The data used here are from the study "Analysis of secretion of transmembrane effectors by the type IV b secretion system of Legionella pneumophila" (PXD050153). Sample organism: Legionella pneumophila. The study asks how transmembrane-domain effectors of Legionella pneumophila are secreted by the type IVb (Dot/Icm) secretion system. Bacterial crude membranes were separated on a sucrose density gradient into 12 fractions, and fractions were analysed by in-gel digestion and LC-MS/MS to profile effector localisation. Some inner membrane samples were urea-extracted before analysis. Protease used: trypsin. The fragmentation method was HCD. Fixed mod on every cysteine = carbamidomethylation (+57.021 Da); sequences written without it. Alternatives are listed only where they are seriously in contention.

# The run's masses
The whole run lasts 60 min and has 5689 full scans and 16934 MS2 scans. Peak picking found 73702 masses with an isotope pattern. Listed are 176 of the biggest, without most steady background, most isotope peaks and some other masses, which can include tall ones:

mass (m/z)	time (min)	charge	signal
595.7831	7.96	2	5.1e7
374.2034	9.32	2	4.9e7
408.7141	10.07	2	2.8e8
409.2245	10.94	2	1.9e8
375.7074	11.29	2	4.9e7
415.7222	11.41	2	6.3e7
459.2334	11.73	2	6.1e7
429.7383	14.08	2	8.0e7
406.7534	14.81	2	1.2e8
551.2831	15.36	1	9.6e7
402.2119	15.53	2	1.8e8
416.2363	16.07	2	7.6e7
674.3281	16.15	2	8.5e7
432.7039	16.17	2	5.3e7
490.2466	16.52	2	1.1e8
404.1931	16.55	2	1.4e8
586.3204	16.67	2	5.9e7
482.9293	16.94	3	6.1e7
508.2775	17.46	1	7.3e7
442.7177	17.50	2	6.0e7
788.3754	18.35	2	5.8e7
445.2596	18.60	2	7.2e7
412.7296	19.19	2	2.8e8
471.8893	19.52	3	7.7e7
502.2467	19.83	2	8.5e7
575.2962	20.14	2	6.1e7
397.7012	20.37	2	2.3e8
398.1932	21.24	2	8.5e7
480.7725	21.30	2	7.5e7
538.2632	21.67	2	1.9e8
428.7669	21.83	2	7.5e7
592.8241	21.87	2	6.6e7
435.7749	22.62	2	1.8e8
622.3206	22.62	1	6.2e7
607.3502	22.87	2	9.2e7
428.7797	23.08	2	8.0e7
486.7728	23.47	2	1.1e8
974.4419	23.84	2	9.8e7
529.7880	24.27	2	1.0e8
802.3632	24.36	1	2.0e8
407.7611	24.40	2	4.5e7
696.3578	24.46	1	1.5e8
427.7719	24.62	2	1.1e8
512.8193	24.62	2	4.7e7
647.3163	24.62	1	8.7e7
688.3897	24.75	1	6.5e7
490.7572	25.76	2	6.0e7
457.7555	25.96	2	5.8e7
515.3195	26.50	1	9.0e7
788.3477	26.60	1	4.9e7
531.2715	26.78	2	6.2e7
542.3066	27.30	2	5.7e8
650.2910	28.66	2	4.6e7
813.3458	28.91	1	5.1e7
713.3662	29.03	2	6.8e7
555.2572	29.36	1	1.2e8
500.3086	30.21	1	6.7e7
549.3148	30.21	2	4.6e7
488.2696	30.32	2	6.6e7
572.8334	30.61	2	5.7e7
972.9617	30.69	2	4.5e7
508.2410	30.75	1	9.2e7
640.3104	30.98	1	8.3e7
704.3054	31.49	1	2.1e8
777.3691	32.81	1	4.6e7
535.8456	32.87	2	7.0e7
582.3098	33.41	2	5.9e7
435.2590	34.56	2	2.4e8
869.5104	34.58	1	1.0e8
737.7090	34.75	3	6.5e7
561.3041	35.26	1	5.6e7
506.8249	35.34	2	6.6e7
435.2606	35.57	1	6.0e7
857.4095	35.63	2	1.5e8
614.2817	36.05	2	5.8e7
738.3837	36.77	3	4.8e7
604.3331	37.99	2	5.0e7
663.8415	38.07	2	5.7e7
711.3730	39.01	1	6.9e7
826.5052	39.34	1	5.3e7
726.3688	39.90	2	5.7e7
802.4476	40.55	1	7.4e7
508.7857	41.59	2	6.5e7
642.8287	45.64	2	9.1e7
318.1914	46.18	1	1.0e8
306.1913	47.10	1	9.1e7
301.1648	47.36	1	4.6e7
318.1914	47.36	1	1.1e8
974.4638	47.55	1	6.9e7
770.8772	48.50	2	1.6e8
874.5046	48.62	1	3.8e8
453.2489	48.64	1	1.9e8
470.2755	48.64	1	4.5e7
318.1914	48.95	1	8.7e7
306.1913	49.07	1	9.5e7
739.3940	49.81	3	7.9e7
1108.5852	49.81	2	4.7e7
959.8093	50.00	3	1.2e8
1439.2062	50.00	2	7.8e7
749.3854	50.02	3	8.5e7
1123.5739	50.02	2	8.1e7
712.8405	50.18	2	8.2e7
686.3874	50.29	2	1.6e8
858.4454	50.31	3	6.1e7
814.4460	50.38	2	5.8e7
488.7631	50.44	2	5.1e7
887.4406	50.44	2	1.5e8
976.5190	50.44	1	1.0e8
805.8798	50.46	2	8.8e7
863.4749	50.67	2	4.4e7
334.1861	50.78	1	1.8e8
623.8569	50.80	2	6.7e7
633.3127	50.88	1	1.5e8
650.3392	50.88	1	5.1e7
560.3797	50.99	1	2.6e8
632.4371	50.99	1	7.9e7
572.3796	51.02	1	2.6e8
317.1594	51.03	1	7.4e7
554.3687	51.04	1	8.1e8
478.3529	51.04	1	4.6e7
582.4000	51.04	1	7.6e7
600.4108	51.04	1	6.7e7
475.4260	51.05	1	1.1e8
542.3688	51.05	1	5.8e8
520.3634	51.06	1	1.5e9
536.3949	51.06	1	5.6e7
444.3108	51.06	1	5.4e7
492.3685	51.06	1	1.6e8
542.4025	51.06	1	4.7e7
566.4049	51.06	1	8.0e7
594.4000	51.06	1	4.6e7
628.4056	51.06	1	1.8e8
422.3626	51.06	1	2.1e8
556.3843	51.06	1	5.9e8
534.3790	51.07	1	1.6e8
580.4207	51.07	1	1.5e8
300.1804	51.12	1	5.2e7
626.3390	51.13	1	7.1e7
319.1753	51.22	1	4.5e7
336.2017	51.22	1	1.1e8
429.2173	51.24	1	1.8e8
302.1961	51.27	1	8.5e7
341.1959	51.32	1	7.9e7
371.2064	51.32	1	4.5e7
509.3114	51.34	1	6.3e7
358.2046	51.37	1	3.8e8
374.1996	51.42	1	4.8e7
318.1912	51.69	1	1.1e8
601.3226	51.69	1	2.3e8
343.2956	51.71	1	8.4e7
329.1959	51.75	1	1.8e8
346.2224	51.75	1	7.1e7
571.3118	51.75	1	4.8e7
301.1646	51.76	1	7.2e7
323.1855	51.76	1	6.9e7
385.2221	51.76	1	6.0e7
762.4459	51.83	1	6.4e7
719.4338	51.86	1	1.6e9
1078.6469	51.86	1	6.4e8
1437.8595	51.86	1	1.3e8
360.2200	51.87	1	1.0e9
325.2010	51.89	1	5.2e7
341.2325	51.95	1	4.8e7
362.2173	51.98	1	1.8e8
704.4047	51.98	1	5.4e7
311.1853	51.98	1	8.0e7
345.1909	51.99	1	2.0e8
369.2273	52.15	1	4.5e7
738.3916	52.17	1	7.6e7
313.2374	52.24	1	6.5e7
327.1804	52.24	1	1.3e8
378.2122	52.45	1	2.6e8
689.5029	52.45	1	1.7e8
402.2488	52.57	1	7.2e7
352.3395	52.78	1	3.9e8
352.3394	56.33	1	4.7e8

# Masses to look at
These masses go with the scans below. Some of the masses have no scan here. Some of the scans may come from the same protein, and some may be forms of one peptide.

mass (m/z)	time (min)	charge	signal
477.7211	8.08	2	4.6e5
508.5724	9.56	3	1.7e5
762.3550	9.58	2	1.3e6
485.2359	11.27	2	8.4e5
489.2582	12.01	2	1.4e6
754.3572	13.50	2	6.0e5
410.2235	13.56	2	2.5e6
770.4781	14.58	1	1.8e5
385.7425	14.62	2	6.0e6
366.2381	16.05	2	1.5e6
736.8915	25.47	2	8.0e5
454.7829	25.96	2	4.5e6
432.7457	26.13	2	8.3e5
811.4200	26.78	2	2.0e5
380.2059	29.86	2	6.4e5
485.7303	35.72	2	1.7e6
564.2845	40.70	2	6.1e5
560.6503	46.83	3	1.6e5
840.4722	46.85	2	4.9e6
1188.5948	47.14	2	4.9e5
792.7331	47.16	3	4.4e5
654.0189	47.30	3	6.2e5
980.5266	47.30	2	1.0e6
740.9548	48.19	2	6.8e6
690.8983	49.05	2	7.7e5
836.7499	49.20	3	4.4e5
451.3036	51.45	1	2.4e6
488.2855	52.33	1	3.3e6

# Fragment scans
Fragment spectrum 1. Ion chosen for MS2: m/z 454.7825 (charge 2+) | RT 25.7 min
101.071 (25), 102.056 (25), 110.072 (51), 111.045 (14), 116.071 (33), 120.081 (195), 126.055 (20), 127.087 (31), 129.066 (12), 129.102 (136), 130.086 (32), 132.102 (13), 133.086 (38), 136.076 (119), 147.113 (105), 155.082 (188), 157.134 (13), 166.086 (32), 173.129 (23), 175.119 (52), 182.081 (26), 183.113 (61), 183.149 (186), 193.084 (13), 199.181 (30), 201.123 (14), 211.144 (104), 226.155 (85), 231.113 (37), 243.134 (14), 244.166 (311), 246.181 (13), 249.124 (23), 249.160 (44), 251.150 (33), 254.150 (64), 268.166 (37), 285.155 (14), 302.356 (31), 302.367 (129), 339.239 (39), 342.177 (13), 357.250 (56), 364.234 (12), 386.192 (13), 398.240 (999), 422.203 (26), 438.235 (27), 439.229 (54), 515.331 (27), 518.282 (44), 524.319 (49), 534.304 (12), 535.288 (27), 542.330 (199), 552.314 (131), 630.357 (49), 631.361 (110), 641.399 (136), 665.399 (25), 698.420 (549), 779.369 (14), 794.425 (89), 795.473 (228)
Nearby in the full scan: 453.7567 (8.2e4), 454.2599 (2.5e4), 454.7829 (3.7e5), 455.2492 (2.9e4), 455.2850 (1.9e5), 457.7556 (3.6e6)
Interpretation: LPGVGQLPK (prob. 0.99)
Ions assigned:
147.113 → y1 +K
244.166 → y2 +P
357.250 → y3 +L
542.330 → y5 +GQ
641.399 → y6 +V
698.420 → y7 +G
795.473 → y8 +P
398.240 → y8^2
211.144 → b2 +LP
268.166 → b3 +G
552.314 → b6 +VGQ
665.399 → b7 +L
129.102 → y1-H2O
130.086 → y1-NH3
226.155 → y2-H2O
339.239 → y3-H2O
534.304 → b6-H2O
535.288 → b6-NH3
183.149 → a2
524.319 → a6
127.087 → internal PG-CO
155.082 → internal PG
254.150 → internal PGV
285.155 → internal VGQ
342.177 → internal GVGQ
439.229 → internal PGVGQ
101.071 → immonium Q

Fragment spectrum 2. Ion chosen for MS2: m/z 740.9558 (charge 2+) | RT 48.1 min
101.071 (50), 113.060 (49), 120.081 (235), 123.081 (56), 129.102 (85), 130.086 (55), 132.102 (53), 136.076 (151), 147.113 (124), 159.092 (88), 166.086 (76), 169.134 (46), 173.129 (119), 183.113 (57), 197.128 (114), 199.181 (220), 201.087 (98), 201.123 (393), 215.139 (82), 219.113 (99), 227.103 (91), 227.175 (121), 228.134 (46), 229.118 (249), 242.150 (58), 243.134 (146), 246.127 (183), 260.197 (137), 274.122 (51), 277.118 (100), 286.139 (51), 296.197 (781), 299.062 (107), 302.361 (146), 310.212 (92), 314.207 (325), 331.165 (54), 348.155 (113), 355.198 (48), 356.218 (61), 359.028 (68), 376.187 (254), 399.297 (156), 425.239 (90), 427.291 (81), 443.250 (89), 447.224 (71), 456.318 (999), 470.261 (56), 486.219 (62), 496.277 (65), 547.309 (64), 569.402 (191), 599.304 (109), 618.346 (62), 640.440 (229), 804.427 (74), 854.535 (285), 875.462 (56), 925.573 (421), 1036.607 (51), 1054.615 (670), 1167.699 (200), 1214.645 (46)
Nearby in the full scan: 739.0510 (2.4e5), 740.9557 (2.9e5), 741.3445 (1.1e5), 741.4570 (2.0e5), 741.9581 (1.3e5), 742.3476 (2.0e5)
Interpretation: LSLIEADVALPVIK (prob. 0.99)
Ions assigned:
147.113 → y1 +K
260.197 → y2 +I
456.318 → y4 +PV
569.402 → y5 +L
640.440 → y6 +A
854.535 → y8 +DV
925.573 → y9 +A
1054.615 → y10 +E
1167.699 → y11 +I
201.123 → b2 +LS
314.207 → b3 +L
427.291 → b4 +I
129.102 → y1-H2O
130.086 → y1-NH3
1036.607 → y10-H2O
183.113 → b2-H2O
296.197 → b3-H2O
173.129 → a2
399.297 → a4
169.134 → internal PV-CO
197.128 → internal PV
199.181 → internal LI-CO
201.087 → internal EA
215.139 → internal IE-CO
227.175 → internal LI
243.134 → internal IE
286.139 → internal ADV
310.212 → internal LPV
356.218 → internal LIE
443.250 → internal SLIE

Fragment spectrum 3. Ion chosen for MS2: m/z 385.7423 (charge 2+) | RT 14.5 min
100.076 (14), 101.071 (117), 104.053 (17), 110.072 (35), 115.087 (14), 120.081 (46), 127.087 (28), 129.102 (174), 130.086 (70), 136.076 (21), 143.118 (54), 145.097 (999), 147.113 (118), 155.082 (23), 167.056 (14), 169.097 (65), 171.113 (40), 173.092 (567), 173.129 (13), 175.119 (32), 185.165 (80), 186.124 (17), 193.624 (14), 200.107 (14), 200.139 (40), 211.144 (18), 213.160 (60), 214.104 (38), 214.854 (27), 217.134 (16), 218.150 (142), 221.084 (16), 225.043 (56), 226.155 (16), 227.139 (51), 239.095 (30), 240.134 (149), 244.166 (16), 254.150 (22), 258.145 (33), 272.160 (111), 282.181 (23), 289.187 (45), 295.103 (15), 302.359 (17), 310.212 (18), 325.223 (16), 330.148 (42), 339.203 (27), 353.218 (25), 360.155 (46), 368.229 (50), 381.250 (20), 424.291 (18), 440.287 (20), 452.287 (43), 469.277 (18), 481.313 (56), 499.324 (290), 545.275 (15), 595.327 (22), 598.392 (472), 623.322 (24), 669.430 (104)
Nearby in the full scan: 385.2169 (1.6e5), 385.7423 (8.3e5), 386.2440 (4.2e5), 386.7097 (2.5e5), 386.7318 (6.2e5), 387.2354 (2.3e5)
Interpretation: TAVLPAAK (prob. 0.99)
Ions assigned:
147.113 → y1 +K
218.150 → y2 +A
289.187 → y3 +A
193.624 → y4^2 +P
499.324 → y5 +L
598.392 → y6 +V
669.430 → y7 +A
173.092 → b2 +TA
272.160 → b3 +V
129.102 → y1-H2O
130.086 → y1-NH3
200.139 → y2-H2O
368.229 → y4-H2O
155.082 → b2-H2O
254.150 → b3-H2O
145.097 → a2
244.166 → a3
143.118 → internal AV-CO
169.097 → internal PA
171.113 → internal AV
185.165 → internal VL-CO
211.144 → internal LP
213.160 → internal VL
240.134 → internal PAA
282.181 → internal LPA
310.212 → internal VLP
353.218 → internal LPAA
381.250 → internal AVLP

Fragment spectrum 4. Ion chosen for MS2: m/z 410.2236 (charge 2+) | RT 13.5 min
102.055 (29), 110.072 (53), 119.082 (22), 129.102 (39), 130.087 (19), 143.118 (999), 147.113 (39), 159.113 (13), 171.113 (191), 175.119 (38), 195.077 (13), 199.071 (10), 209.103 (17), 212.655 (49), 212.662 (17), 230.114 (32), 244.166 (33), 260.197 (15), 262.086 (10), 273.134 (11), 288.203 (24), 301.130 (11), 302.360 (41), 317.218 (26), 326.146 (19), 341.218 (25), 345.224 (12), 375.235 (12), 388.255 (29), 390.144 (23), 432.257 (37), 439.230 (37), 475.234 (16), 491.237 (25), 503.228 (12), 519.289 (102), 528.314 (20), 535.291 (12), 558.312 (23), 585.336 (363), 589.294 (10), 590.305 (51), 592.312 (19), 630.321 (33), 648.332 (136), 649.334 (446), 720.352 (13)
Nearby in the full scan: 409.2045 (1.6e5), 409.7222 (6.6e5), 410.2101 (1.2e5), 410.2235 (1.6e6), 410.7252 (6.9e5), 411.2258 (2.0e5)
Interpretation: GIGGM[+15.9949]AGLK (prob. 0.99)
Ions assigned:
147.113 → y1 +K
260.197 → y2 +L
317.218 → y3 +G
388.255 → y4 +A
535.291 → y5 +M[+15.9949]
592.312 → y6 +G
649.334 → y7 +G
171.113 → b2 +GI
503.228 → b6
129.102 → y1-H2O
130.087 → y1-NH3
528.314 → y6-CH4SO
585.336 → y7-CH4SO
439.230 → b6-CH4SO
143.118 → a2
475.234 → a6
262.086 → internal GGM[+15.9949]

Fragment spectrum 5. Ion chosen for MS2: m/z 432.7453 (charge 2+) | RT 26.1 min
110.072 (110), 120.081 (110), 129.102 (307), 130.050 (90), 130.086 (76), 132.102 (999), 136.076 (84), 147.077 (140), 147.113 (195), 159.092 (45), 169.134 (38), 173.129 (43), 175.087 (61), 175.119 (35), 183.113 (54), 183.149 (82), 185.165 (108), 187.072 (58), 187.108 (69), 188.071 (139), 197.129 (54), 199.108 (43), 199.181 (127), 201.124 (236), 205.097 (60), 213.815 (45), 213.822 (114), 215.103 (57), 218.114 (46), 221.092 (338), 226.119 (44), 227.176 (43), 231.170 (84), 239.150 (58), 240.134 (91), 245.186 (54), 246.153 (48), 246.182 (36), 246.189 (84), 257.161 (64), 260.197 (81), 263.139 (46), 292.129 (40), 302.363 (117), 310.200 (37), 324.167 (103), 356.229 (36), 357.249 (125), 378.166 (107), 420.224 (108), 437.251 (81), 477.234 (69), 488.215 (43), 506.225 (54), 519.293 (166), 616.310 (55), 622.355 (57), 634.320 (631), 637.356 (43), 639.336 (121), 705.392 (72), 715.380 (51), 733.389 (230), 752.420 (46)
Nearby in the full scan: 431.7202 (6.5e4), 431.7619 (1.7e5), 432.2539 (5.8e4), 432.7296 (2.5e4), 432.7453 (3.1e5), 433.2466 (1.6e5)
Interpretation: KQYVDVL (prob. 0.98)
Ions assigned:
132.102 → y1 +L
231.170 → y2 +V
257.161 → b2 +KQ
420.224 → b3 +Y
519.293 → b4 +V
634.320 → b5 +D
733.389 → b6 +V
239.150 → b2-H2O
240.134 → b2-NH3
616.310 → b5-H2O
715.380 → b6-H2O
705.392 → a6
378.166 → internal YVD
477.234 → internal YVDV
506.225 → internal QYVD
136.076 → immonium Y

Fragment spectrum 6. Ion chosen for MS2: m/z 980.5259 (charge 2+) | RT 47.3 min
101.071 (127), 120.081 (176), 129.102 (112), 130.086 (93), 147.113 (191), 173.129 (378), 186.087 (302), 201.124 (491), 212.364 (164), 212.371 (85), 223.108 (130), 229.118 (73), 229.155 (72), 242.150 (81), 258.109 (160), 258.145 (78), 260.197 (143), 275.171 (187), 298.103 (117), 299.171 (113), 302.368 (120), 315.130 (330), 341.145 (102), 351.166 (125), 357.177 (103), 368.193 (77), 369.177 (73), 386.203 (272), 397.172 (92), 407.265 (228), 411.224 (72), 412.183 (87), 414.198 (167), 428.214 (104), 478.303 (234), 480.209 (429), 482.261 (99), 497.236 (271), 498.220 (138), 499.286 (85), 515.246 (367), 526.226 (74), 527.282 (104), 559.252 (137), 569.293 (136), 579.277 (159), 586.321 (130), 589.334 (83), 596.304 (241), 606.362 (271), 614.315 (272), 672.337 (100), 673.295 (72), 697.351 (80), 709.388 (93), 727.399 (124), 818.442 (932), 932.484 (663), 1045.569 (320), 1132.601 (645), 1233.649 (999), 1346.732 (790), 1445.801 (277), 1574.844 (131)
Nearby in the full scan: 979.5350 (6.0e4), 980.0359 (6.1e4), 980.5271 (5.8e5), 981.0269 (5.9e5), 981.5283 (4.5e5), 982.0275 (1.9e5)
Interpretation: SLGQEVLTSLNPDQAFIK (prob. 0.99)
Ions assigned:
147.113 → y1 +K
260.197 → y2 +I
407.265 → y3 +F
478.303 → y4 +A
606.362 → y5 +Q
818.442 → y7 +PD
932.484 → y8 +N
1045.569 → y9 +L
1132.601 → y10 +S
1233.649 → y11 +T
1346.732 → y12 +L
1445.801 → y13 +V
1574.844 → y14 +E
201.124 → b2 +SL
258.145 → b3 +G
386.203 → b4 +Q
515.246 → b5 +E
614.315 → b6 +V
727.399 → b7 +L
129.102 → y1-H2O
130.086 → y1-NH3
589.334 → y5-NH3
368.193 → b4-H2O
369.177 → b4-NH3
497.236 → b5-H2O
498.220 → b5-NH3
596.304 → b6-H2O
709.388 → b7-H2O
173.129 → a2
586.321 → a6
186.087 → internal GQ
229.118 → internal EV
258.109 → internal QE
299.171 → internal LGQ
315.130 → internal GQE
341.145 → internal PDQ
357.177 → internal QEV
412.183 → internal PDQA
414.198 → internal GQEV
428.214 → internal LGQE
559.252 → internal PDQAF
672.337 → internal PDQAFI
101.071 → immonium Q
120.081 → immonium F

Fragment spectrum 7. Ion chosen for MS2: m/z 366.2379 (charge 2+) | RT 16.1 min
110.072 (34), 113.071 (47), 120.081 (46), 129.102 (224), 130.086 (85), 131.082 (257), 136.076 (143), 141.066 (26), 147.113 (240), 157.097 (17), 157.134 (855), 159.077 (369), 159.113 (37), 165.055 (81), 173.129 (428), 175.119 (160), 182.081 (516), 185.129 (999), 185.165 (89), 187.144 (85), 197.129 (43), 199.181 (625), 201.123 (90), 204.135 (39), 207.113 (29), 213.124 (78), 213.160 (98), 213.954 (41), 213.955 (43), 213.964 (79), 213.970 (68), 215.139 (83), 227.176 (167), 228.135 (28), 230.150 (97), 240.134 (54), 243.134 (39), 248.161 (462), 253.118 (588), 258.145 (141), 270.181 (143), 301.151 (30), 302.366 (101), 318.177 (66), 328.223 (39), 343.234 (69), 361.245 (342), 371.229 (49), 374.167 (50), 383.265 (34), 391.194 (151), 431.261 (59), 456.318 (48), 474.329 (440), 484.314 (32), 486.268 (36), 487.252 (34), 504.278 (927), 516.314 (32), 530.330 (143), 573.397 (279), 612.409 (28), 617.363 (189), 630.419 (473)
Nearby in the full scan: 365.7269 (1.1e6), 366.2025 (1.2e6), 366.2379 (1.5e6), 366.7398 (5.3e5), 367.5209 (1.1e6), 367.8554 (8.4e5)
Interpretation: TGVILTK (prob. 0.99)
Ions assigned:
147.113 → y1 +K
248.161 → y2 +T
361.245 → y3 +L
474.329 → y4 +I
573.397 → y5 +V
630.419 → y6 +G
159.077 → b2 +TG
258.145 → b3 +V
371.229 → b4 +I
484.314 → b5 +L
129.102 → y1-H2O
130.086 → y1-NH3
343.234 → y3-H2O
456.318 → y4-H2O
612.409 → y6-H2O
141.066 → b2-H2O
240.134 → b3-H2O
131.082 → a2
230.150 → a3
270.181 → internal GVI
328.223 → internal ILT
383.265 → internal GVIL

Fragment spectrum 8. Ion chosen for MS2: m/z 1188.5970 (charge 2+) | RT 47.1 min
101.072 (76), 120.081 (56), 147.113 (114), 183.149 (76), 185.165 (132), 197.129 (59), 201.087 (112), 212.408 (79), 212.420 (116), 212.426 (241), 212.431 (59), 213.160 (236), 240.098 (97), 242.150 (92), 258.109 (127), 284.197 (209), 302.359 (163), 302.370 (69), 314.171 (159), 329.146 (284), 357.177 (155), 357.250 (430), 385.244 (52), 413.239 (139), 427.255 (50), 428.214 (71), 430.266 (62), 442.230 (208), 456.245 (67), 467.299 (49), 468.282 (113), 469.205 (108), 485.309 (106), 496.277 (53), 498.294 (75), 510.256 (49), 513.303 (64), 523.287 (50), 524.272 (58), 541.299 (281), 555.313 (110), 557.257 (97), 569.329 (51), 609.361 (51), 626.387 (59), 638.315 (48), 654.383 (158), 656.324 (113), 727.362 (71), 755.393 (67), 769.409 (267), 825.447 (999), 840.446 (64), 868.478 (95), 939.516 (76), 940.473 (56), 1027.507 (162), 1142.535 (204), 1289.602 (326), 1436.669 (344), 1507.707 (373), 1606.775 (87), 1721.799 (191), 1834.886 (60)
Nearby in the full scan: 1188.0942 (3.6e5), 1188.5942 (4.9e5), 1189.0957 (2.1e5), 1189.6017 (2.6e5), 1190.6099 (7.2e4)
Interpretation: VLAEQIDVAFFDSDPNEQPIK isolated at M+1 (prob. 0.99)
Ions assigned:
147.113 → y1 +K
357.250 → y3 +PI
485.309 → y4 +Q
825.447 → y7 +PNE
940.473 → y8 +D
1027.507 → y9 +S
1142.535 → y10 +D
1289.602 → y11 +F
1436.669 → y12 +F
1507.707 → y13 +A
1606.775 → y14 +V
1721.799 → y15 +D
1834.886 → y16 +I
213.160 → b2 +VL
284.197 → b3 +A
413.239 → b4 +E
541.299 → b5 +Q
654.383 → b6 +I
769.409 → b7 +D
868.478 → b8 +V
939.516 → b9 +A
467.299 → y4-H2O
468.282 → y4-NH3
523.287 → b5-H2O
524.272 → b5-NH3
185.165 → a2
385.244 → a4
513.303 → a5
626.387 → a6
201.087 → internal AE
240.098 → internal EQ-H2O
242.150 → internal QI
258.109 → internal EQ
314.171 → internal LAE
329.146 → internal AEQ
357.177 → internal QID
442.230 → internal LAEQ
456.245 → internal QIDV
469.205 → internal PNEQ
101.072 → immonium Q
120.081 → immonium F

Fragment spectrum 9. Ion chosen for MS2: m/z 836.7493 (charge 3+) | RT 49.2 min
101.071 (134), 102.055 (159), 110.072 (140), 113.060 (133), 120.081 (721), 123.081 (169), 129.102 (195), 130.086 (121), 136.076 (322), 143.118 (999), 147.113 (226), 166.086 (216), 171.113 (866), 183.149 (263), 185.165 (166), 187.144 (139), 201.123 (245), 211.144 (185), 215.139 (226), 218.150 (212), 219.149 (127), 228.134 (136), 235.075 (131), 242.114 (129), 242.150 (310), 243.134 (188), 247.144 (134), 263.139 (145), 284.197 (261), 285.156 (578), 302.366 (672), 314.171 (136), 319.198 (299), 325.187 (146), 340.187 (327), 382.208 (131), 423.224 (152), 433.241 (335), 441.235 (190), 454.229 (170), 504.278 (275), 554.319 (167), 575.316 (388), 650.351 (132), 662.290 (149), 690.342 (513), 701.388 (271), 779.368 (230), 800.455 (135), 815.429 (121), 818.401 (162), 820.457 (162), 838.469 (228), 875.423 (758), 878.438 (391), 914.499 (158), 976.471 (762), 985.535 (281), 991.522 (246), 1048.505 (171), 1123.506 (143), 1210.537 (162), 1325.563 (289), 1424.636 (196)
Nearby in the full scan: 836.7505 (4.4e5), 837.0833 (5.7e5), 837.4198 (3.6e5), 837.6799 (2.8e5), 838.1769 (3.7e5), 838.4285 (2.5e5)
Interpretation: AVNPIETLFVVDSM[+15.9949]TGQDAANTAK (prob. 0.99)
Ions assigned:
147.113 → y1 +K
218.150 → y2 +A
319.198 → y3 +T
433.241 → y4 +N
504.278 → y5 +A
575.316 → y6 +A
690.342 → y7 +D
818.401 → y8 +Q
875.423 → y9 +G
976.471 → y10 +T
1123.506 → y11 +M[+15.9949]
1210.537 → y12 +S
1325.563 → y13 +D
1424.636 → y14 +V
171.113 → b2 +AV
285.156 → b3 +N
382.208 → b4 +P
838.469 → b8
985.535 → b9 +F
129.102 → y1-H2O
130.086 → y1-NH3
201.123 → y2-NH3
820.457 → b8-H2O
143.118 → a2
183.149 → internal PI-CO
187.144 → internal TL-CO
211.144 → internal PI
215.139 → internal TL
219.149 → internal FV-CO
235.075 → internal SM[+15.9949]
243.134 → internal IE
247.144 → internal FV
314.171 → internal VVD
325.187 → internal NPI
340.187 → internal PIE
441.235 → internal PIET
454.229 → internal NPIE
554.319 → internal PIETL
701.388 → internal PIETLF
101.071 → immonium Q
102.055 → immonium E
120.081 → immonium F

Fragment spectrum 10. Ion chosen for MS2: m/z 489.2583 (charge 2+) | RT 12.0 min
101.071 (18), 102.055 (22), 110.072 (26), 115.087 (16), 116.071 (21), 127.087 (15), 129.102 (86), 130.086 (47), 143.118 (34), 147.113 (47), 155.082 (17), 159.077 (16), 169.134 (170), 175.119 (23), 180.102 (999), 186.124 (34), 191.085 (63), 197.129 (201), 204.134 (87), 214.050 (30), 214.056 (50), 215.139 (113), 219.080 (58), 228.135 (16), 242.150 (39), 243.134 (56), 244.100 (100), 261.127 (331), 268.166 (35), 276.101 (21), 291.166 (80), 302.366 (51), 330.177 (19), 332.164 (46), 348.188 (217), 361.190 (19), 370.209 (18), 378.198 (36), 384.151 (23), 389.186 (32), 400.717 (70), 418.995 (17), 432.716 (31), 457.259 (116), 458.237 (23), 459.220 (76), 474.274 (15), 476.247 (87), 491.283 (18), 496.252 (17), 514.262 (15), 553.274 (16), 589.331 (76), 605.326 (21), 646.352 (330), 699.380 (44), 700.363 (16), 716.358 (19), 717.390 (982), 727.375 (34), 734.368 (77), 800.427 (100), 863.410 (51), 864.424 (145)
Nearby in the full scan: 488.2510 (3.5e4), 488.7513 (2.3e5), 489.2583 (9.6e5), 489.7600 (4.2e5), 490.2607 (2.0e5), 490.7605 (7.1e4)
Interpretation: LM[+15.9949]AGLQGSGK (prob. 0.99)
Ions assigned:
147.113 → y1 +K
204.134 → y2 +G
291.166 → y3 +S
348.188 → y4 +G
476.247 → y5 +Q
589.331 → y6 +L
646.352 → y7 +G
717.390 → y8 +A
864.424 → y9 +M[+15.9949]
432.716 → y9^2
261.127 → b2 +LM[+15.9949]
332.164 → b3 +A
389.186 → b4 +G
129.102 → y1-H2O
130.086 → y1-NH3
186.124 → y2-H2O
330.177 → y4-H2O
458.237 → y5-H2O
459.220 → y5-NH3
699.380 → y8-H2O
700.363 → y8-NH3
800.427 → y9-CH4SO
400.717 → y9-CH4SO^2
197.129 → b2-CH4SO
268.166 → b3-CH4SO
361.190 → a4
457.259 → parent-CH4SO^2
191.085 → internal M[+15.9949]A-CO
219.080 → internal M[+15.9949]A
242.150 → internal LQ
276.101 → internal M[+15.9949]AG
370.209 → internal AGLQ
101.071 → immonium Q

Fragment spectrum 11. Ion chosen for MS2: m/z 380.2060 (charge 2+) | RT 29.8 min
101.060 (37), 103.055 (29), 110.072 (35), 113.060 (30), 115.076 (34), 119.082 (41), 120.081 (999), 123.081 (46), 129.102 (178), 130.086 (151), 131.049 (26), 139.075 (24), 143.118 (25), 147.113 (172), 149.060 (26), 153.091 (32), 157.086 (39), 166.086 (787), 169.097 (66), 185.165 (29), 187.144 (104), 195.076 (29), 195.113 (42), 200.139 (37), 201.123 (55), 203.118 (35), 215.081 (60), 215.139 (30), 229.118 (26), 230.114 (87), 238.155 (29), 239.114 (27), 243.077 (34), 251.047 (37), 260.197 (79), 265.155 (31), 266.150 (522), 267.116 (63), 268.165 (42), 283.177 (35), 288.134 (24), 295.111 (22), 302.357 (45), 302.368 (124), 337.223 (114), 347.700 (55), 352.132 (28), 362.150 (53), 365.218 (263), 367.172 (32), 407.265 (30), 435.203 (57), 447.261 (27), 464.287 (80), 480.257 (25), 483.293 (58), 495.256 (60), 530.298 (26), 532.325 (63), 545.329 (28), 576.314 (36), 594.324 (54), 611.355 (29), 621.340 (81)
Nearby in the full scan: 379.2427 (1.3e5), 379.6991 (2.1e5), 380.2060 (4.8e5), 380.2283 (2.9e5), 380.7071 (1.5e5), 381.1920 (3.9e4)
Interpretation: TQPPAVF (prob. 0.55)
Ions assigned:
166.086 → y1 +F
265.155 → y2 +V
530.298 → y5 +PPA
230.114 → b2 +TQ
495.256 → b5 +PPA
594.324 → b6 +V
576.314 → b6-H2O
266.150 → internal PPA
268.165 → internal PAV
365.218 → internal PPAV
120.081 → immonium F

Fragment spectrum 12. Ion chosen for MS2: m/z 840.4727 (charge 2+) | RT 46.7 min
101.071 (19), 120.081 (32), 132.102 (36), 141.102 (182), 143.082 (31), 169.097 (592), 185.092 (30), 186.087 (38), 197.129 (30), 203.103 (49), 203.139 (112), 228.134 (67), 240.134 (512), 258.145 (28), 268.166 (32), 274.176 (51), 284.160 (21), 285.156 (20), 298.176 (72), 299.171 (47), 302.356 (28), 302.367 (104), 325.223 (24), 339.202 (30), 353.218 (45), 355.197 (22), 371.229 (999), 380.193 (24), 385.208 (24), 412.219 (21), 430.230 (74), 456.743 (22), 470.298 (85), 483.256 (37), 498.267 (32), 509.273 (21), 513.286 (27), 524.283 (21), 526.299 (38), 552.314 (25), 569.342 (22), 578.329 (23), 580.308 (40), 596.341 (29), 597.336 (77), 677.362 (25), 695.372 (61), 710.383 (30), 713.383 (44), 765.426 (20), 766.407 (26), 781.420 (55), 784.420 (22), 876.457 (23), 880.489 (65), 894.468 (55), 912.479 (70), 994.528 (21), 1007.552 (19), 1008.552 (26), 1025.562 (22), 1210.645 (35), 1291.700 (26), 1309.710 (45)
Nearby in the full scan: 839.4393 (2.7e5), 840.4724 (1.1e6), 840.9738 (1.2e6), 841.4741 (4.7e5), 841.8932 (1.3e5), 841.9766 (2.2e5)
Interpretation: TTINPSVAGALGQVPAAL (prob. 0.99)
Ions assigned:
132.102 → y1 +L
203.139 → y2 +A
274.176 → y3 +A
371.229 → y4 +P
470.298 → y5 +V
203.103 → b2 +TT
430.230 → b4 +IN
713.383 → b7 +PSV
784.420 → b8 +A
912.479 → b10 +GA
1025.562 → b11 +L
1210.645 → b13 +GQ
1309.710 → b14 +V
353.218 → y4-H2O
185.092 → b2-H2O
298.176 → b3-H2O
412.219 → b4-H2O
509.273 → b5-H2O
695.372 → b7-H2O
766.407 → b8-H2O
894.468 → b10-H2O
1007.552 → b11-H2O
1291.700 → b14-H2O
141.102 → internal PA-CO
143.082 → internal AA
169.097 → internal PA
186.087 → internal GQ
197.129 → internal VP
228.134 → internal IN
240.134 → internal PAA
258.145 → internal SVA
268.166 → internal VPA
284.160 → internal PSV
285.156 → internal GQV
299.171 → internal LGQ
339.202 → internal VPAA
355.197 → internal PSVA
483.256 → internal PSVAGA
101.071 → immonium Q

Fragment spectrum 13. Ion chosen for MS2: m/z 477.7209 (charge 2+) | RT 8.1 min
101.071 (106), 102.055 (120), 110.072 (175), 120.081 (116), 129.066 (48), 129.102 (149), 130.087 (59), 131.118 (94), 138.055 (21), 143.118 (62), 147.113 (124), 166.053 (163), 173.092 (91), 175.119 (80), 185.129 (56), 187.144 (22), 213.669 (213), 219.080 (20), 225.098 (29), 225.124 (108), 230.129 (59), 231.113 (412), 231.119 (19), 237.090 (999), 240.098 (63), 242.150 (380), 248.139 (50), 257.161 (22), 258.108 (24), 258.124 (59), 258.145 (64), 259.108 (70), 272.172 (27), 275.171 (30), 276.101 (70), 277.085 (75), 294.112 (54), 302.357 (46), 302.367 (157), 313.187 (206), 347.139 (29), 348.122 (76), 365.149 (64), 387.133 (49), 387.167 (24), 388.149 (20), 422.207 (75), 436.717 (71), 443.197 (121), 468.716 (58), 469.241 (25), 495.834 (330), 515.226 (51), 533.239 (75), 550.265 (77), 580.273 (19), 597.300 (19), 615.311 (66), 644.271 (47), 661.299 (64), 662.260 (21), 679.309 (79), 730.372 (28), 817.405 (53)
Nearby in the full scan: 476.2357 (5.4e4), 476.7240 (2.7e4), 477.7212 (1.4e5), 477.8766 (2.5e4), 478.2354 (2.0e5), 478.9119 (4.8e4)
Interpretation: QFEQM[+15.9949]QK (prob. 0.99)
Ions assigned:
147.113 → y1 +K
275.171 → y2 +Q
422.207 → y3 +M[+15.9949]
550.265 → y4 +Q
679.309 → y5 +E
533.239 → b4
129.102 → y1-H2O
130.087 → y1-NH3
257.161 → y2-H2O
258.145 → y2-NH3
615.311 → y5-CH4SO
661.299 → y5-H2O
258.124 → b2-H2O
259.108 → b2-NH3
387.167 → b3-H2O
388.149 → b3-NH3
515.226 → b4-H2O
662.260 → b5-H2O
101.071 → a1
248.139 → a2
468.716 → parent-H2O^2
102.055 → immonium E
120.081 → immonium F

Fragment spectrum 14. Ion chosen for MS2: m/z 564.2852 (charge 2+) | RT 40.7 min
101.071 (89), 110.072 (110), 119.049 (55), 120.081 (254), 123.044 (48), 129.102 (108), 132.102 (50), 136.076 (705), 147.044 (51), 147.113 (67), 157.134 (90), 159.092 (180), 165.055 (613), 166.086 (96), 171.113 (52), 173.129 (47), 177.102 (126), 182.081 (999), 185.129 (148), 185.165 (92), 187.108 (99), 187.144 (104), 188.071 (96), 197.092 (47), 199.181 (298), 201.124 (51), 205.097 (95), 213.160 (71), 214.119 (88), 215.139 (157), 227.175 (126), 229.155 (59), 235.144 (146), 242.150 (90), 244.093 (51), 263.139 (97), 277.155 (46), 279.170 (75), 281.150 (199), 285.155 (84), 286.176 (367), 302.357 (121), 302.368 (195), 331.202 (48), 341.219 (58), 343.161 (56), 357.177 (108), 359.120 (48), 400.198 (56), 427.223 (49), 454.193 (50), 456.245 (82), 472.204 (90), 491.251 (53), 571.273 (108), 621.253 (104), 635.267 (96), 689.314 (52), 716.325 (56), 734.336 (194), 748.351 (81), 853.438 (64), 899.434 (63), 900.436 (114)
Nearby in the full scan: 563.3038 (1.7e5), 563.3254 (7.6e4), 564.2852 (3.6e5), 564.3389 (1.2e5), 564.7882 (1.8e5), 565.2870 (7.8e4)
Interpretation: no reliable match

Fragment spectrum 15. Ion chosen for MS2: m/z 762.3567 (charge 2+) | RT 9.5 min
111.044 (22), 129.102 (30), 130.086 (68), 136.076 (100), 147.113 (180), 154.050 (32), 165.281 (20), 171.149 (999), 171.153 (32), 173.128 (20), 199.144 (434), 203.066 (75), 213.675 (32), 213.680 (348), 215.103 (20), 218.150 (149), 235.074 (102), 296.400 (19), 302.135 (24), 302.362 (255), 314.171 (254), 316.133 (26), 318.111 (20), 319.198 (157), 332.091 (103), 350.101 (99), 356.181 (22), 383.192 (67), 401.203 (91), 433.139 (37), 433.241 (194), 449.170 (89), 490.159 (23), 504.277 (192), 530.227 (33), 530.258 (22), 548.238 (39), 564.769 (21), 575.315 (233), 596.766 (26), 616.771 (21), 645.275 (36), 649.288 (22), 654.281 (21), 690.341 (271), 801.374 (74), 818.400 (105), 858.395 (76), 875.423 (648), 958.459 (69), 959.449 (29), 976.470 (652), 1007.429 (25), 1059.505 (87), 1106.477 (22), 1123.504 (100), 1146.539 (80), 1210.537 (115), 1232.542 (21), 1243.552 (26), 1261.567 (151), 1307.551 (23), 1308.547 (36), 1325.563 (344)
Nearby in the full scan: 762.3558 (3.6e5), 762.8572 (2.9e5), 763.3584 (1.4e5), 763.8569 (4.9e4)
Compared with scan 9, this peptide measures about 984.53 Da lighter. Shared peaks include scan 9's y6, y7, y8, y9, y10, y11, y12 and y13.
Interpretation: VVDSM[+15.9949]TGQDAANTAK (prob. 0.99)
Ions assigned:
147.113 → y1 +K
218.150 → y2 +A
319.198 → y3 +T
433.241 → y4 +N
504.277 → y5 +A
575.315 → y6 +A
690.341 → y7 +D
818.400 → y8 +Q
875.423 → y9 +G
976.470 → y10 +T
1123.504 → y11 +M[+15.9949]
1210.537 → y12 +S
1325.563 → y13 +D
199.144 → b2 +VV
314.171 → b3 +D
401.203 → b4 +S
548.238 → b5 +M[+15.9949]
649.288 → b6 +T
129.102 → y1-H2O
130.086 → y1-NH3
801.374 → y8-NH3
858.395 → y9-NH3
958.459 → y10-H2O
959.449 → y10-NH3
1059.505 → y11-CH4SO
1106.477 → y11-NH3
1146.539 → y12-CH4SO
596.766 → y12-H2O^2
1261.567 → y13-CH4SO
1307.551 → y13-H2O
1308.547 → y13-NH3
654.281 → y13-H2O^2
383.192 → b4-H2O
530.227 → b5-H2O
171.149 → a2
203.066 → internal DS
215.103 → internal VD
235.074 → internal SM[+15.9949]
302.135 → internal VDS
332.091 → internal DSM[+15.9949]-H2O
350.101 → internal DSM[+15.9949]
449.170 → internal VDSM[+15.9949]

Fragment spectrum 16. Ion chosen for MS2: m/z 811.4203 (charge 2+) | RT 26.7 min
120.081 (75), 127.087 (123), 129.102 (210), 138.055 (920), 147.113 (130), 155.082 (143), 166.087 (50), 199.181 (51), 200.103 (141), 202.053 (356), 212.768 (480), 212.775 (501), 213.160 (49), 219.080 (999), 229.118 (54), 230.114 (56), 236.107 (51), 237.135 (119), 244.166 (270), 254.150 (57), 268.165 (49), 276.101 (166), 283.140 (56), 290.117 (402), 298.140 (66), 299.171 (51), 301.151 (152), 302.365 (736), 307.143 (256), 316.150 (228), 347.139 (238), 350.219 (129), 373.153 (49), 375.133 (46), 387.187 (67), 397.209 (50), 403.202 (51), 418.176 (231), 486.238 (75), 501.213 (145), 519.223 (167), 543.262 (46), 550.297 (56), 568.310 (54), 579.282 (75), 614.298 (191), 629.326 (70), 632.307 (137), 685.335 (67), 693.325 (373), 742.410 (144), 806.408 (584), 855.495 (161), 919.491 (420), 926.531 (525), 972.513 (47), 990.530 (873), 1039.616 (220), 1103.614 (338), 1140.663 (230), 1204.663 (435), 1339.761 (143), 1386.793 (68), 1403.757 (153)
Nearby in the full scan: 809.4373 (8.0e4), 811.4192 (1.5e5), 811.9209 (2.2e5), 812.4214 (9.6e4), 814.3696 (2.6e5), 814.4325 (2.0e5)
Interpretation: AM[+15.9949]AQTIAIINSM[+15.9949]TPK (prob. 0.99)
Ions assigned:
147.113 → y1 +K
244.166 → y2 +P
579.282 → y5 +SM[+15.9949]T
693.325 → y6 +N
806.408 → y7 +I
919.491 → y8 +I
990.530 → y9 +A
1103.614 → y10 +I
1204.663 → y11 +T
1403.757 → y13 +AQ
219.080 → b2 +AM[+15.9949]
290.117 → b3 +A
418.176 → b4 +Q
519.223 → b5 +T
632.307 → b6 +I
129.102 → y1-H2O
629.326 → y6-CH4SO
742.410 → y7-CH4SO
855.495 → y8-CH4SO
926.531 → y9-CH4SO
972.513 → y9-H2O
1039.616 → y10-CH4SO
1140.663 → y11-CH4SO
1339.761 → y13-CH4SO
155.082 → b2-CH4SO
501.213 → b5-H2O
568.310 → b6-CH4SO
614.298 → b6-H2O
685.335 → b7-H2O
200.103 → internal AQ
230.114 → internal QT
283.140 → internal AQT-H2O
301.151 → internal AQT
347.139 → internal M[+15.9949]AQ

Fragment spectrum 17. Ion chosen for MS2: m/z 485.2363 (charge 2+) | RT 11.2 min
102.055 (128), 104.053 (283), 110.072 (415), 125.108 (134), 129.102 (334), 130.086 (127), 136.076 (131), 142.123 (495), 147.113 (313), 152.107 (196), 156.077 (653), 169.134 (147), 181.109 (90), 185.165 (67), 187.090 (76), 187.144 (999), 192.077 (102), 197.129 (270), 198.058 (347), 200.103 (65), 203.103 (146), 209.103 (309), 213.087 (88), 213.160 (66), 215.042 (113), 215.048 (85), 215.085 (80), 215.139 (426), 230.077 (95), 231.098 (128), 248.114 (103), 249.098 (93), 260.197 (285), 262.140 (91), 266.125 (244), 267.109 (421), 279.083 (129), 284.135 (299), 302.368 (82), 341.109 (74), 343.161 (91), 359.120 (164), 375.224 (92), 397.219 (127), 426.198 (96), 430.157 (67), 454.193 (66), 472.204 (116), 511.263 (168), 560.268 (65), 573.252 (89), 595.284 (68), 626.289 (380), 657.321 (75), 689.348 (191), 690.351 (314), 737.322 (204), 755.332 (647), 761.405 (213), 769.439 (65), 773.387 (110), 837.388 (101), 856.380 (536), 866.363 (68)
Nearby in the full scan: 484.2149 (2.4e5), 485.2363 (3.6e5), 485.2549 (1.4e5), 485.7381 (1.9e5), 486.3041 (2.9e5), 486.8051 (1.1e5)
Interpretation: LTEDNIQH (prob. 0.99)
Ions assigned:
156.077 → y1 +H
284.135 → y2 +Q
397.219 → y3 +I
511.263 → y4 +N
626.289 → y5 +D
755.332 → y6 +E
856.380 → y7 +T
215.139 → b2 +LT
573.252 → b5 +EDN
266.125 → y2-H2O
267.109 → y2-NH3
737.322 → y6-H2O
197.129 → b2-H2O
187.144 → a2
203.103 → internal TE-CO
213.087 → internal TE-H2O
230.077 → internal DN
231.098 → internal TE
341.109 → internal EDN-H2O
343.161 → internal DNI
359.120 → internal EDN
472.204 → internal EDNI
102.055 → immonium E
110.072 → immonium H

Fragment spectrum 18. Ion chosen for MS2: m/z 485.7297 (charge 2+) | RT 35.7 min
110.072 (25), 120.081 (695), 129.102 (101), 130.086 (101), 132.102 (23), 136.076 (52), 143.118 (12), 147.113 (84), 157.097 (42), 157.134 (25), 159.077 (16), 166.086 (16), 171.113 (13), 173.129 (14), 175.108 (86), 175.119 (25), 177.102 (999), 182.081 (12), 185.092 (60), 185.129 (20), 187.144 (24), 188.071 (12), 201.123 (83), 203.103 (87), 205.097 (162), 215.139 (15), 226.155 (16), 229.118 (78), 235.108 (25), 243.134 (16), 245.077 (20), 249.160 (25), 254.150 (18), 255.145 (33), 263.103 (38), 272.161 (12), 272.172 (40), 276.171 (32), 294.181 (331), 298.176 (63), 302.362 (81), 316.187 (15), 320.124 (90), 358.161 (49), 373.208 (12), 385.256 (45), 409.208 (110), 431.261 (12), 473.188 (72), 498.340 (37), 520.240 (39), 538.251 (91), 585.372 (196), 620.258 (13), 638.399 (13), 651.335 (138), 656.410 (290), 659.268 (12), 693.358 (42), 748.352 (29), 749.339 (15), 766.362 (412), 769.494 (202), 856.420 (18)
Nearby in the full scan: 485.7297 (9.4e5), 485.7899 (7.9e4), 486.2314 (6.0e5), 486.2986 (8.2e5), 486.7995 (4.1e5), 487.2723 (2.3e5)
Interpretation: GFDLEDFK (prob. 0.99)
Ions assigned:
147.113 → y1 +K
294.181 → y2 +F
409.208 → y3 +D
538.251 → y4 +E
651.335 → y5 +L
766.362 → y6 +D
205.097 → b2 +GF
320.124 → b3 +D
129.102 → y1-H2O
130.086 → y1-NH3
276.171 → y2-H2O
520.240 → y4-H2O
748.352 → y6-H2O
749.339 → y6-NH3
659.268 → b6-H2O
177.102 → a2
201.123 → internal DL-CO
215.139 → internal LE-CO
229.118 → internal DL
235.108 → internal FD-CO
243.134 → internal LE
245.077 → internal ED
263.103 → internal FD
358.161 → internal DLE
473.188 → internal DLED
120.081 → immonium F
Probably mixed in: TTIASLLPR [z=2] - y1 175.119, b2 203.103, y2 272.172, b3 316.187, y3 385.256, y4 498.340, y5 585.372, y6 656.410, y7 769.494

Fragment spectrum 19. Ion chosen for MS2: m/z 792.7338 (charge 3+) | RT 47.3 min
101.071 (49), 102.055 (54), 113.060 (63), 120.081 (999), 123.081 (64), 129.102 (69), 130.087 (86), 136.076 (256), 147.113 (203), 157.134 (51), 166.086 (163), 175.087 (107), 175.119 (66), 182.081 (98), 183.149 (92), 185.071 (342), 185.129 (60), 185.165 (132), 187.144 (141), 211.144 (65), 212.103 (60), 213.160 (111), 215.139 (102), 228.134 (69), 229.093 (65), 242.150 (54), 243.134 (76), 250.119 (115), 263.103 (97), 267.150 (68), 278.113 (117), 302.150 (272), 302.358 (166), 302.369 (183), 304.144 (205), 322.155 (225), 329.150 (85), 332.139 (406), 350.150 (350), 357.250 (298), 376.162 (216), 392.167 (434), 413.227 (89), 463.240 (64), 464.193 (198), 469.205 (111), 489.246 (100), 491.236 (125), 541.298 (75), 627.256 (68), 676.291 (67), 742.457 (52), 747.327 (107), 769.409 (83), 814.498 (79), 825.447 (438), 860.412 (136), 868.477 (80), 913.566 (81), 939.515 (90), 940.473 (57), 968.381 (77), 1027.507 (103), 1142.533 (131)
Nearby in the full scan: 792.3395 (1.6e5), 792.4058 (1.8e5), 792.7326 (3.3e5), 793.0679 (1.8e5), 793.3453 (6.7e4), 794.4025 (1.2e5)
Interpretation: VLAEQIDVAFFDSDPNEQPIK isolated at M+1 (prob. 0.99)
Ions assigned:
147.113 → y1 +K
357.250 → y3 +PI
825.447 → y7
413.227 → y7^2
940.473 → y8 +D
1027.507 → y9 +S
1142.533 → y10 +D
213.160 → b2 +VL
541.298 → b5 +AEQ
769.409 → b7 +ID
868.477 → b8 +V
939.515 → b9 +A
129.102 → y1-H2O
130.087 → y1-NH3
185.165 → a2
469.205 → internal PNEQ
101.071 → immonium Q
102.055 → immonium E
120.081 → immonium F

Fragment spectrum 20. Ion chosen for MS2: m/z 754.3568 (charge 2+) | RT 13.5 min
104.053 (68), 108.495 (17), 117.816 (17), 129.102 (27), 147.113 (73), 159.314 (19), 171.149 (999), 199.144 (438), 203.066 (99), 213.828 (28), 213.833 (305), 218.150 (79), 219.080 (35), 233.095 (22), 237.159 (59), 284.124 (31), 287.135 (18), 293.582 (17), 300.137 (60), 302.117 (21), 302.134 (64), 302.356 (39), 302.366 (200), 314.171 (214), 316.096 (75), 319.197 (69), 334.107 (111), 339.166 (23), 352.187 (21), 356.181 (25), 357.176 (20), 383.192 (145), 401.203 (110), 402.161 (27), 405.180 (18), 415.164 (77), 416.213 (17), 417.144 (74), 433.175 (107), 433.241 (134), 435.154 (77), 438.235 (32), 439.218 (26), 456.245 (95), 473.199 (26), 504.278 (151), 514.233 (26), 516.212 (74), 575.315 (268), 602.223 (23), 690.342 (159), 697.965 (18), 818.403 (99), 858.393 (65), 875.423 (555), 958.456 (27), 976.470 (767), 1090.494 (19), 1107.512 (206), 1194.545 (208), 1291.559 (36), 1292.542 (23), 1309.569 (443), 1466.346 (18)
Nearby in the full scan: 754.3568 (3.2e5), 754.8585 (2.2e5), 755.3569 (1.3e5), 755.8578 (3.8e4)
Against scan 15, the neutral mass is about 16.00 Da lighter. Recurring here: scan 15's y3, y4, y5, y6, y7, y8, y9 and y10. Moved by the same mass: that scan's y11 to 1107.512, y12 to 1194.545, y13 to 1309.569.
Interpretation: VVDSMTGQDAANTAK (prob. 0.99)
Ions assigned:
147.113 → y1 +K
218.150 → y2 +A
319.197 → y3 +T
433.241 → y4 +N
504.278 → y5 +A
575.315 → y6 +A
690.342 → y7 +D
818.403 → y8 +Q
875.423 → y9 +G
976.470 → y10 +T
1107.512 → y11 +M
1194.545 → y12 +S
1309.569 → y13 +D
199.144 → b2 +VV
314.171 → b3 +D
401.203 → b4 +S
129.102 → y1-H2O
416.213 → y4-NH3
858.393 → y9-NH3
958.456 → y10-H2O
1090.494 → y11-NH3
1291.559 → y13-H2O
1292.542 → y13-NH3
383.192 → b4-H2O
514.233 → b5-H2O
171.149 → a2
203.066 → internal DS
219.080 → internal SM
233.095 → internal MT
284.124 → internal VDS-H2O
287.135 → internal TGQ
302.134 → internal VDS
316.096 → internal DSM-H2O
334.107 → internal DSM
402.161 → internal TGQD
433.175 → internal VDSM
435.154 → internal DSMT
104.053 → immonium M

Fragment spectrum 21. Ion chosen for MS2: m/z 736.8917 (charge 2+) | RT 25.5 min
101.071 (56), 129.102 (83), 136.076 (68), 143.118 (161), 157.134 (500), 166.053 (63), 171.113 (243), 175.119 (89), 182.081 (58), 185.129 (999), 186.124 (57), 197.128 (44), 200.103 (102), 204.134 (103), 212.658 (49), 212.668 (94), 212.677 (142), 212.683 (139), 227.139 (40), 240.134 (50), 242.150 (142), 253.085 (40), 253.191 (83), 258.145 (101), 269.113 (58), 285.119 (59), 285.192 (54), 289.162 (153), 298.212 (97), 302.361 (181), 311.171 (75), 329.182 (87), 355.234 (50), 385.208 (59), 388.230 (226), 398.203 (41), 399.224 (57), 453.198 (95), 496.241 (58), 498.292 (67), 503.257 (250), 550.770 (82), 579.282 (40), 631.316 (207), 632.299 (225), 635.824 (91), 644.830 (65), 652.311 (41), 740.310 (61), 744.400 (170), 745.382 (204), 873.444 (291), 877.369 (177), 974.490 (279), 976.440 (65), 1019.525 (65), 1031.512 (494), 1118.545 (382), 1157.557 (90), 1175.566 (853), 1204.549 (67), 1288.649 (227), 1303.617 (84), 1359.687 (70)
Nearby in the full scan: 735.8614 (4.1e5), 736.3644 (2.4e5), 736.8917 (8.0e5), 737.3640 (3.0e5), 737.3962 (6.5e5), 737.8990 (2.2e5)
Interpretation: IALGSGTQ[+0.9840]IQDVNR (prob. 0.55); else IALGSGTQIQ[+0.9840]DVNR (prob. 0.45)
Ions assigned for the leading candidate:
175.119 → y1 +R
289.162 → y2 +N
388.230 → y3 +V
503.257 → y4 +D
631.316 → y5 +Q
744.400 → y6 +I
873.444 → y7 +Q[+0.9840]
974.490 → y8 +T
1031.512 → y9 +G
1118.545 → y10 +S
1175.566 → y11 +G
1288.649 → y12 +L
644.830 → y12^2
1359.687 → y13 +A
185.129 → b2 +IA
298.212 → b3 +L
355.234 → b4 +G
550.770 → y10-H2O^2
1157.557 → y11-H2O
579.282 → y11-H2O^2
635.824 → y12-H2O^2
157.134 → a2
143.118 → internal LG-CO
171.113 → internal LG
240.134 → internal LGS-H2O
242.150 → internal IQ
258.145 → internal LGS
329.182 → internal ALGS
101.071 → immonium Q

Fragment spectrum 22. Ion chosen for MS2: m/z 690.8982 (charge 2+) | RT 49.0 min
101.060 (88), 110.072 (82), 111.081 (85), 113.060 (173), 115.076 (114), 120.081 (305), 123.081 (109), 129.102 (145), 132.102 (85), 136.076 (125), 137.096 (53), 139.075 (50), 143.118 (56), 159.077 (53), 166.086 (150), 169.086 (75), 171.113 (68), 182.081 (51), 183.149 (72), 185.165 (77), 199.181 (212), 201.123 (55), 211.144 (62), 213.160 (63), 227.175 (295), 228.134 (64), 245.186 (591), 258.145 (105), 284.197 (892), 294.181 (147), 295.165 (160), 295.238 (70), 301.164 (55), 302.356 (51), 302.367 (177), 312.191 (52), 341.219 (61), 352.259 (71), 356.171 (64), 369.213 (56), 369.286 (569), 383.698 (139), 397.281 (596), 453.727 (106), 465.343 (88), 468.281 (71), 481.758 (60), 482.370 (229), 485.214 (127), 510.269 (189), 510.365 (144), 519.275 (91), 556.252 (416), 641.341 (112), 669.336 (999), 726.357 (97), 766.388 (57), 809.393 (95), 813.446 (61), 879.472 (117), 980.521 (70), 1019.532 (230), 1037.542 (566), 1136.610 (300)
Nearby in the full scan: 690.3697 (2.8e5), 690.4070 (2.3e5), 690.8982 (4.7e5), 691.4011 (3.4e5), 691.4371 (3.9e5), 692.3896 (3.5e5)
Interpretation: AFHEALPLTGVIL (prob. 0.99)
Ions assigned:
132.102 → y1 +L
245.186 → y2 +I
356.171 → b3 +AFH
485.214 → b4 +E
556.252 → b5 +A
669.336 → b6 +L
766.388 → b7 +P
383.698 → b7^2
879.472 → b8 +L
980.521 → b9 +T
1037.542 → b10 +G
519.275 → b10^2
1136.610 → b11 +V
227.175 → y2-H2O
481.758 → b9-H2O^2
1019.532 → b10-H2O
510.269 → b10-H2O^2
641.341 → a6
159.077 → internal TG
183.149 → internal LP-CO
185.165 → internal VI-CO
211.144 → internal LP
213.160 → internal VI
258.145 → internal TGV
294.181 → internal PLT-H2O
312.191 → internal PLT
369.213 → internal PLTG
468.281 → internal PLTGV
110.072 → immonium H
120.081 → immonium F

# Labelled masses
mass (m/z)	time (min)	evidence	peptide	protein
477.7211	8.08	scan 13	QFEQM[+15.9949]QK	ffh
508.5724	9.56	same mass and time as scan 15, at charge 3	VVDSM[+15.9949]TGQDAANTAK	ffh
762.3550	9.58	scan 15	VVDSM[+15.9949]TGQDAANTAK	ffh
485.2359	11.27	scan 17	LTEDNIQH	ffh
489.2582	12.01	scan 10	LM[+15.9949]AGLQGSGK	ffh
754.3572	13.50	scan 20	VVDSMTGQDAANTAK	ffh
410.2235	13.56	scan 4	GIGGM[+15.9949]AGLK	ffh
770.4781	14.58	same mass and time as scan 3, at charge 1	TAVLPAAK	Uncharacterized protein (A0A130H0D6)
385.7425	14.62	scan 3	TAVLPAAK	Uncharacterized protein (A0A130H0D6)
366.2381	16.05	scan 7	TGVILTK	ffh
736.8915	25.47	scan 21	IALGSGTQ[+0.9840]IQDVNR (site uncertain)	ffh
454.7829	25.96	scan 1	LPGVGQLPK	ffh
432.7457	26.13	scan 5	KQYVDVL	ffh
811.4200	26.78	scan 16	AM[+15.9949]AQTIAIINSM[+15.9949]TPK	ffh
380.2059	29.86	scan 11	TQPPAVF (uncertain)	ffh, if the peptide is right
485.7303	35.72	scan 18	GFDLEDFK	ffh
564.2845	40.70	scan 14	unassigned	-
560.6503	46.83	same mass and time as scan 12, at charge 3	TTINPSVAGALGQVPAAL	Uncharacterized protein (A0A130H0D6)
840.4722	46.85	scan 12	TTINPSVAGALGQVPAAL	Uncharacterized protein (A0A130H0D6)
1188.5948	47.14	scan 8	VLAEQIDVAFFDSDPNEQPIK isolated at M+1	ffh
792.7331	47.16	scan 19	VLAEQIDVAFFDSDPNEQPIK isolated at M+1	ffh
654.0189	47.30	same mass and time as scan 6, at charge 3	SLGQEVLTSLNPDQAFIK	ffh
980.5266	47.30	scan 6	SLGQEVLTSLNPDQAFIK	ffh
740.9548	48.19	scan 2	LSLIEADVALPVIK	ffh
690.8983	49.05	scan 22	AFHEALPLTGVIL	ffh
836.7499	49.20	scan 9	AVNPIETLFVVDSM[+15.9949]TGQDAANTAK	ffh
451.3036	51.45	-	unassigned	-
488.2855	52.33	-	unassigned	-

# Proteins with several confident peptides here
- Scans 1, 2, 4, 5, 6, 7, 8, 9, 10, 13, 15, 16, 17, 18, 19, 20, 21 and 22: 16 peptides of Signal recognition particle protein (ffh, Q5ZYH2). These scans cover residues 22-29, 36-49, 59-76, 104-113, 150-170, 181-187, 211-249, 328-335, 354-362, 372-386, 402-415, 419-425 and 442-450 of its 458 residues. Scan 11 may belong here too.
- Scans 3 and 12: 2 peptides of Uncharacterized protein (JBK99_04600, A0A130H0D6). These scans cover residues 98-115 and 176-183 of its 243 residues.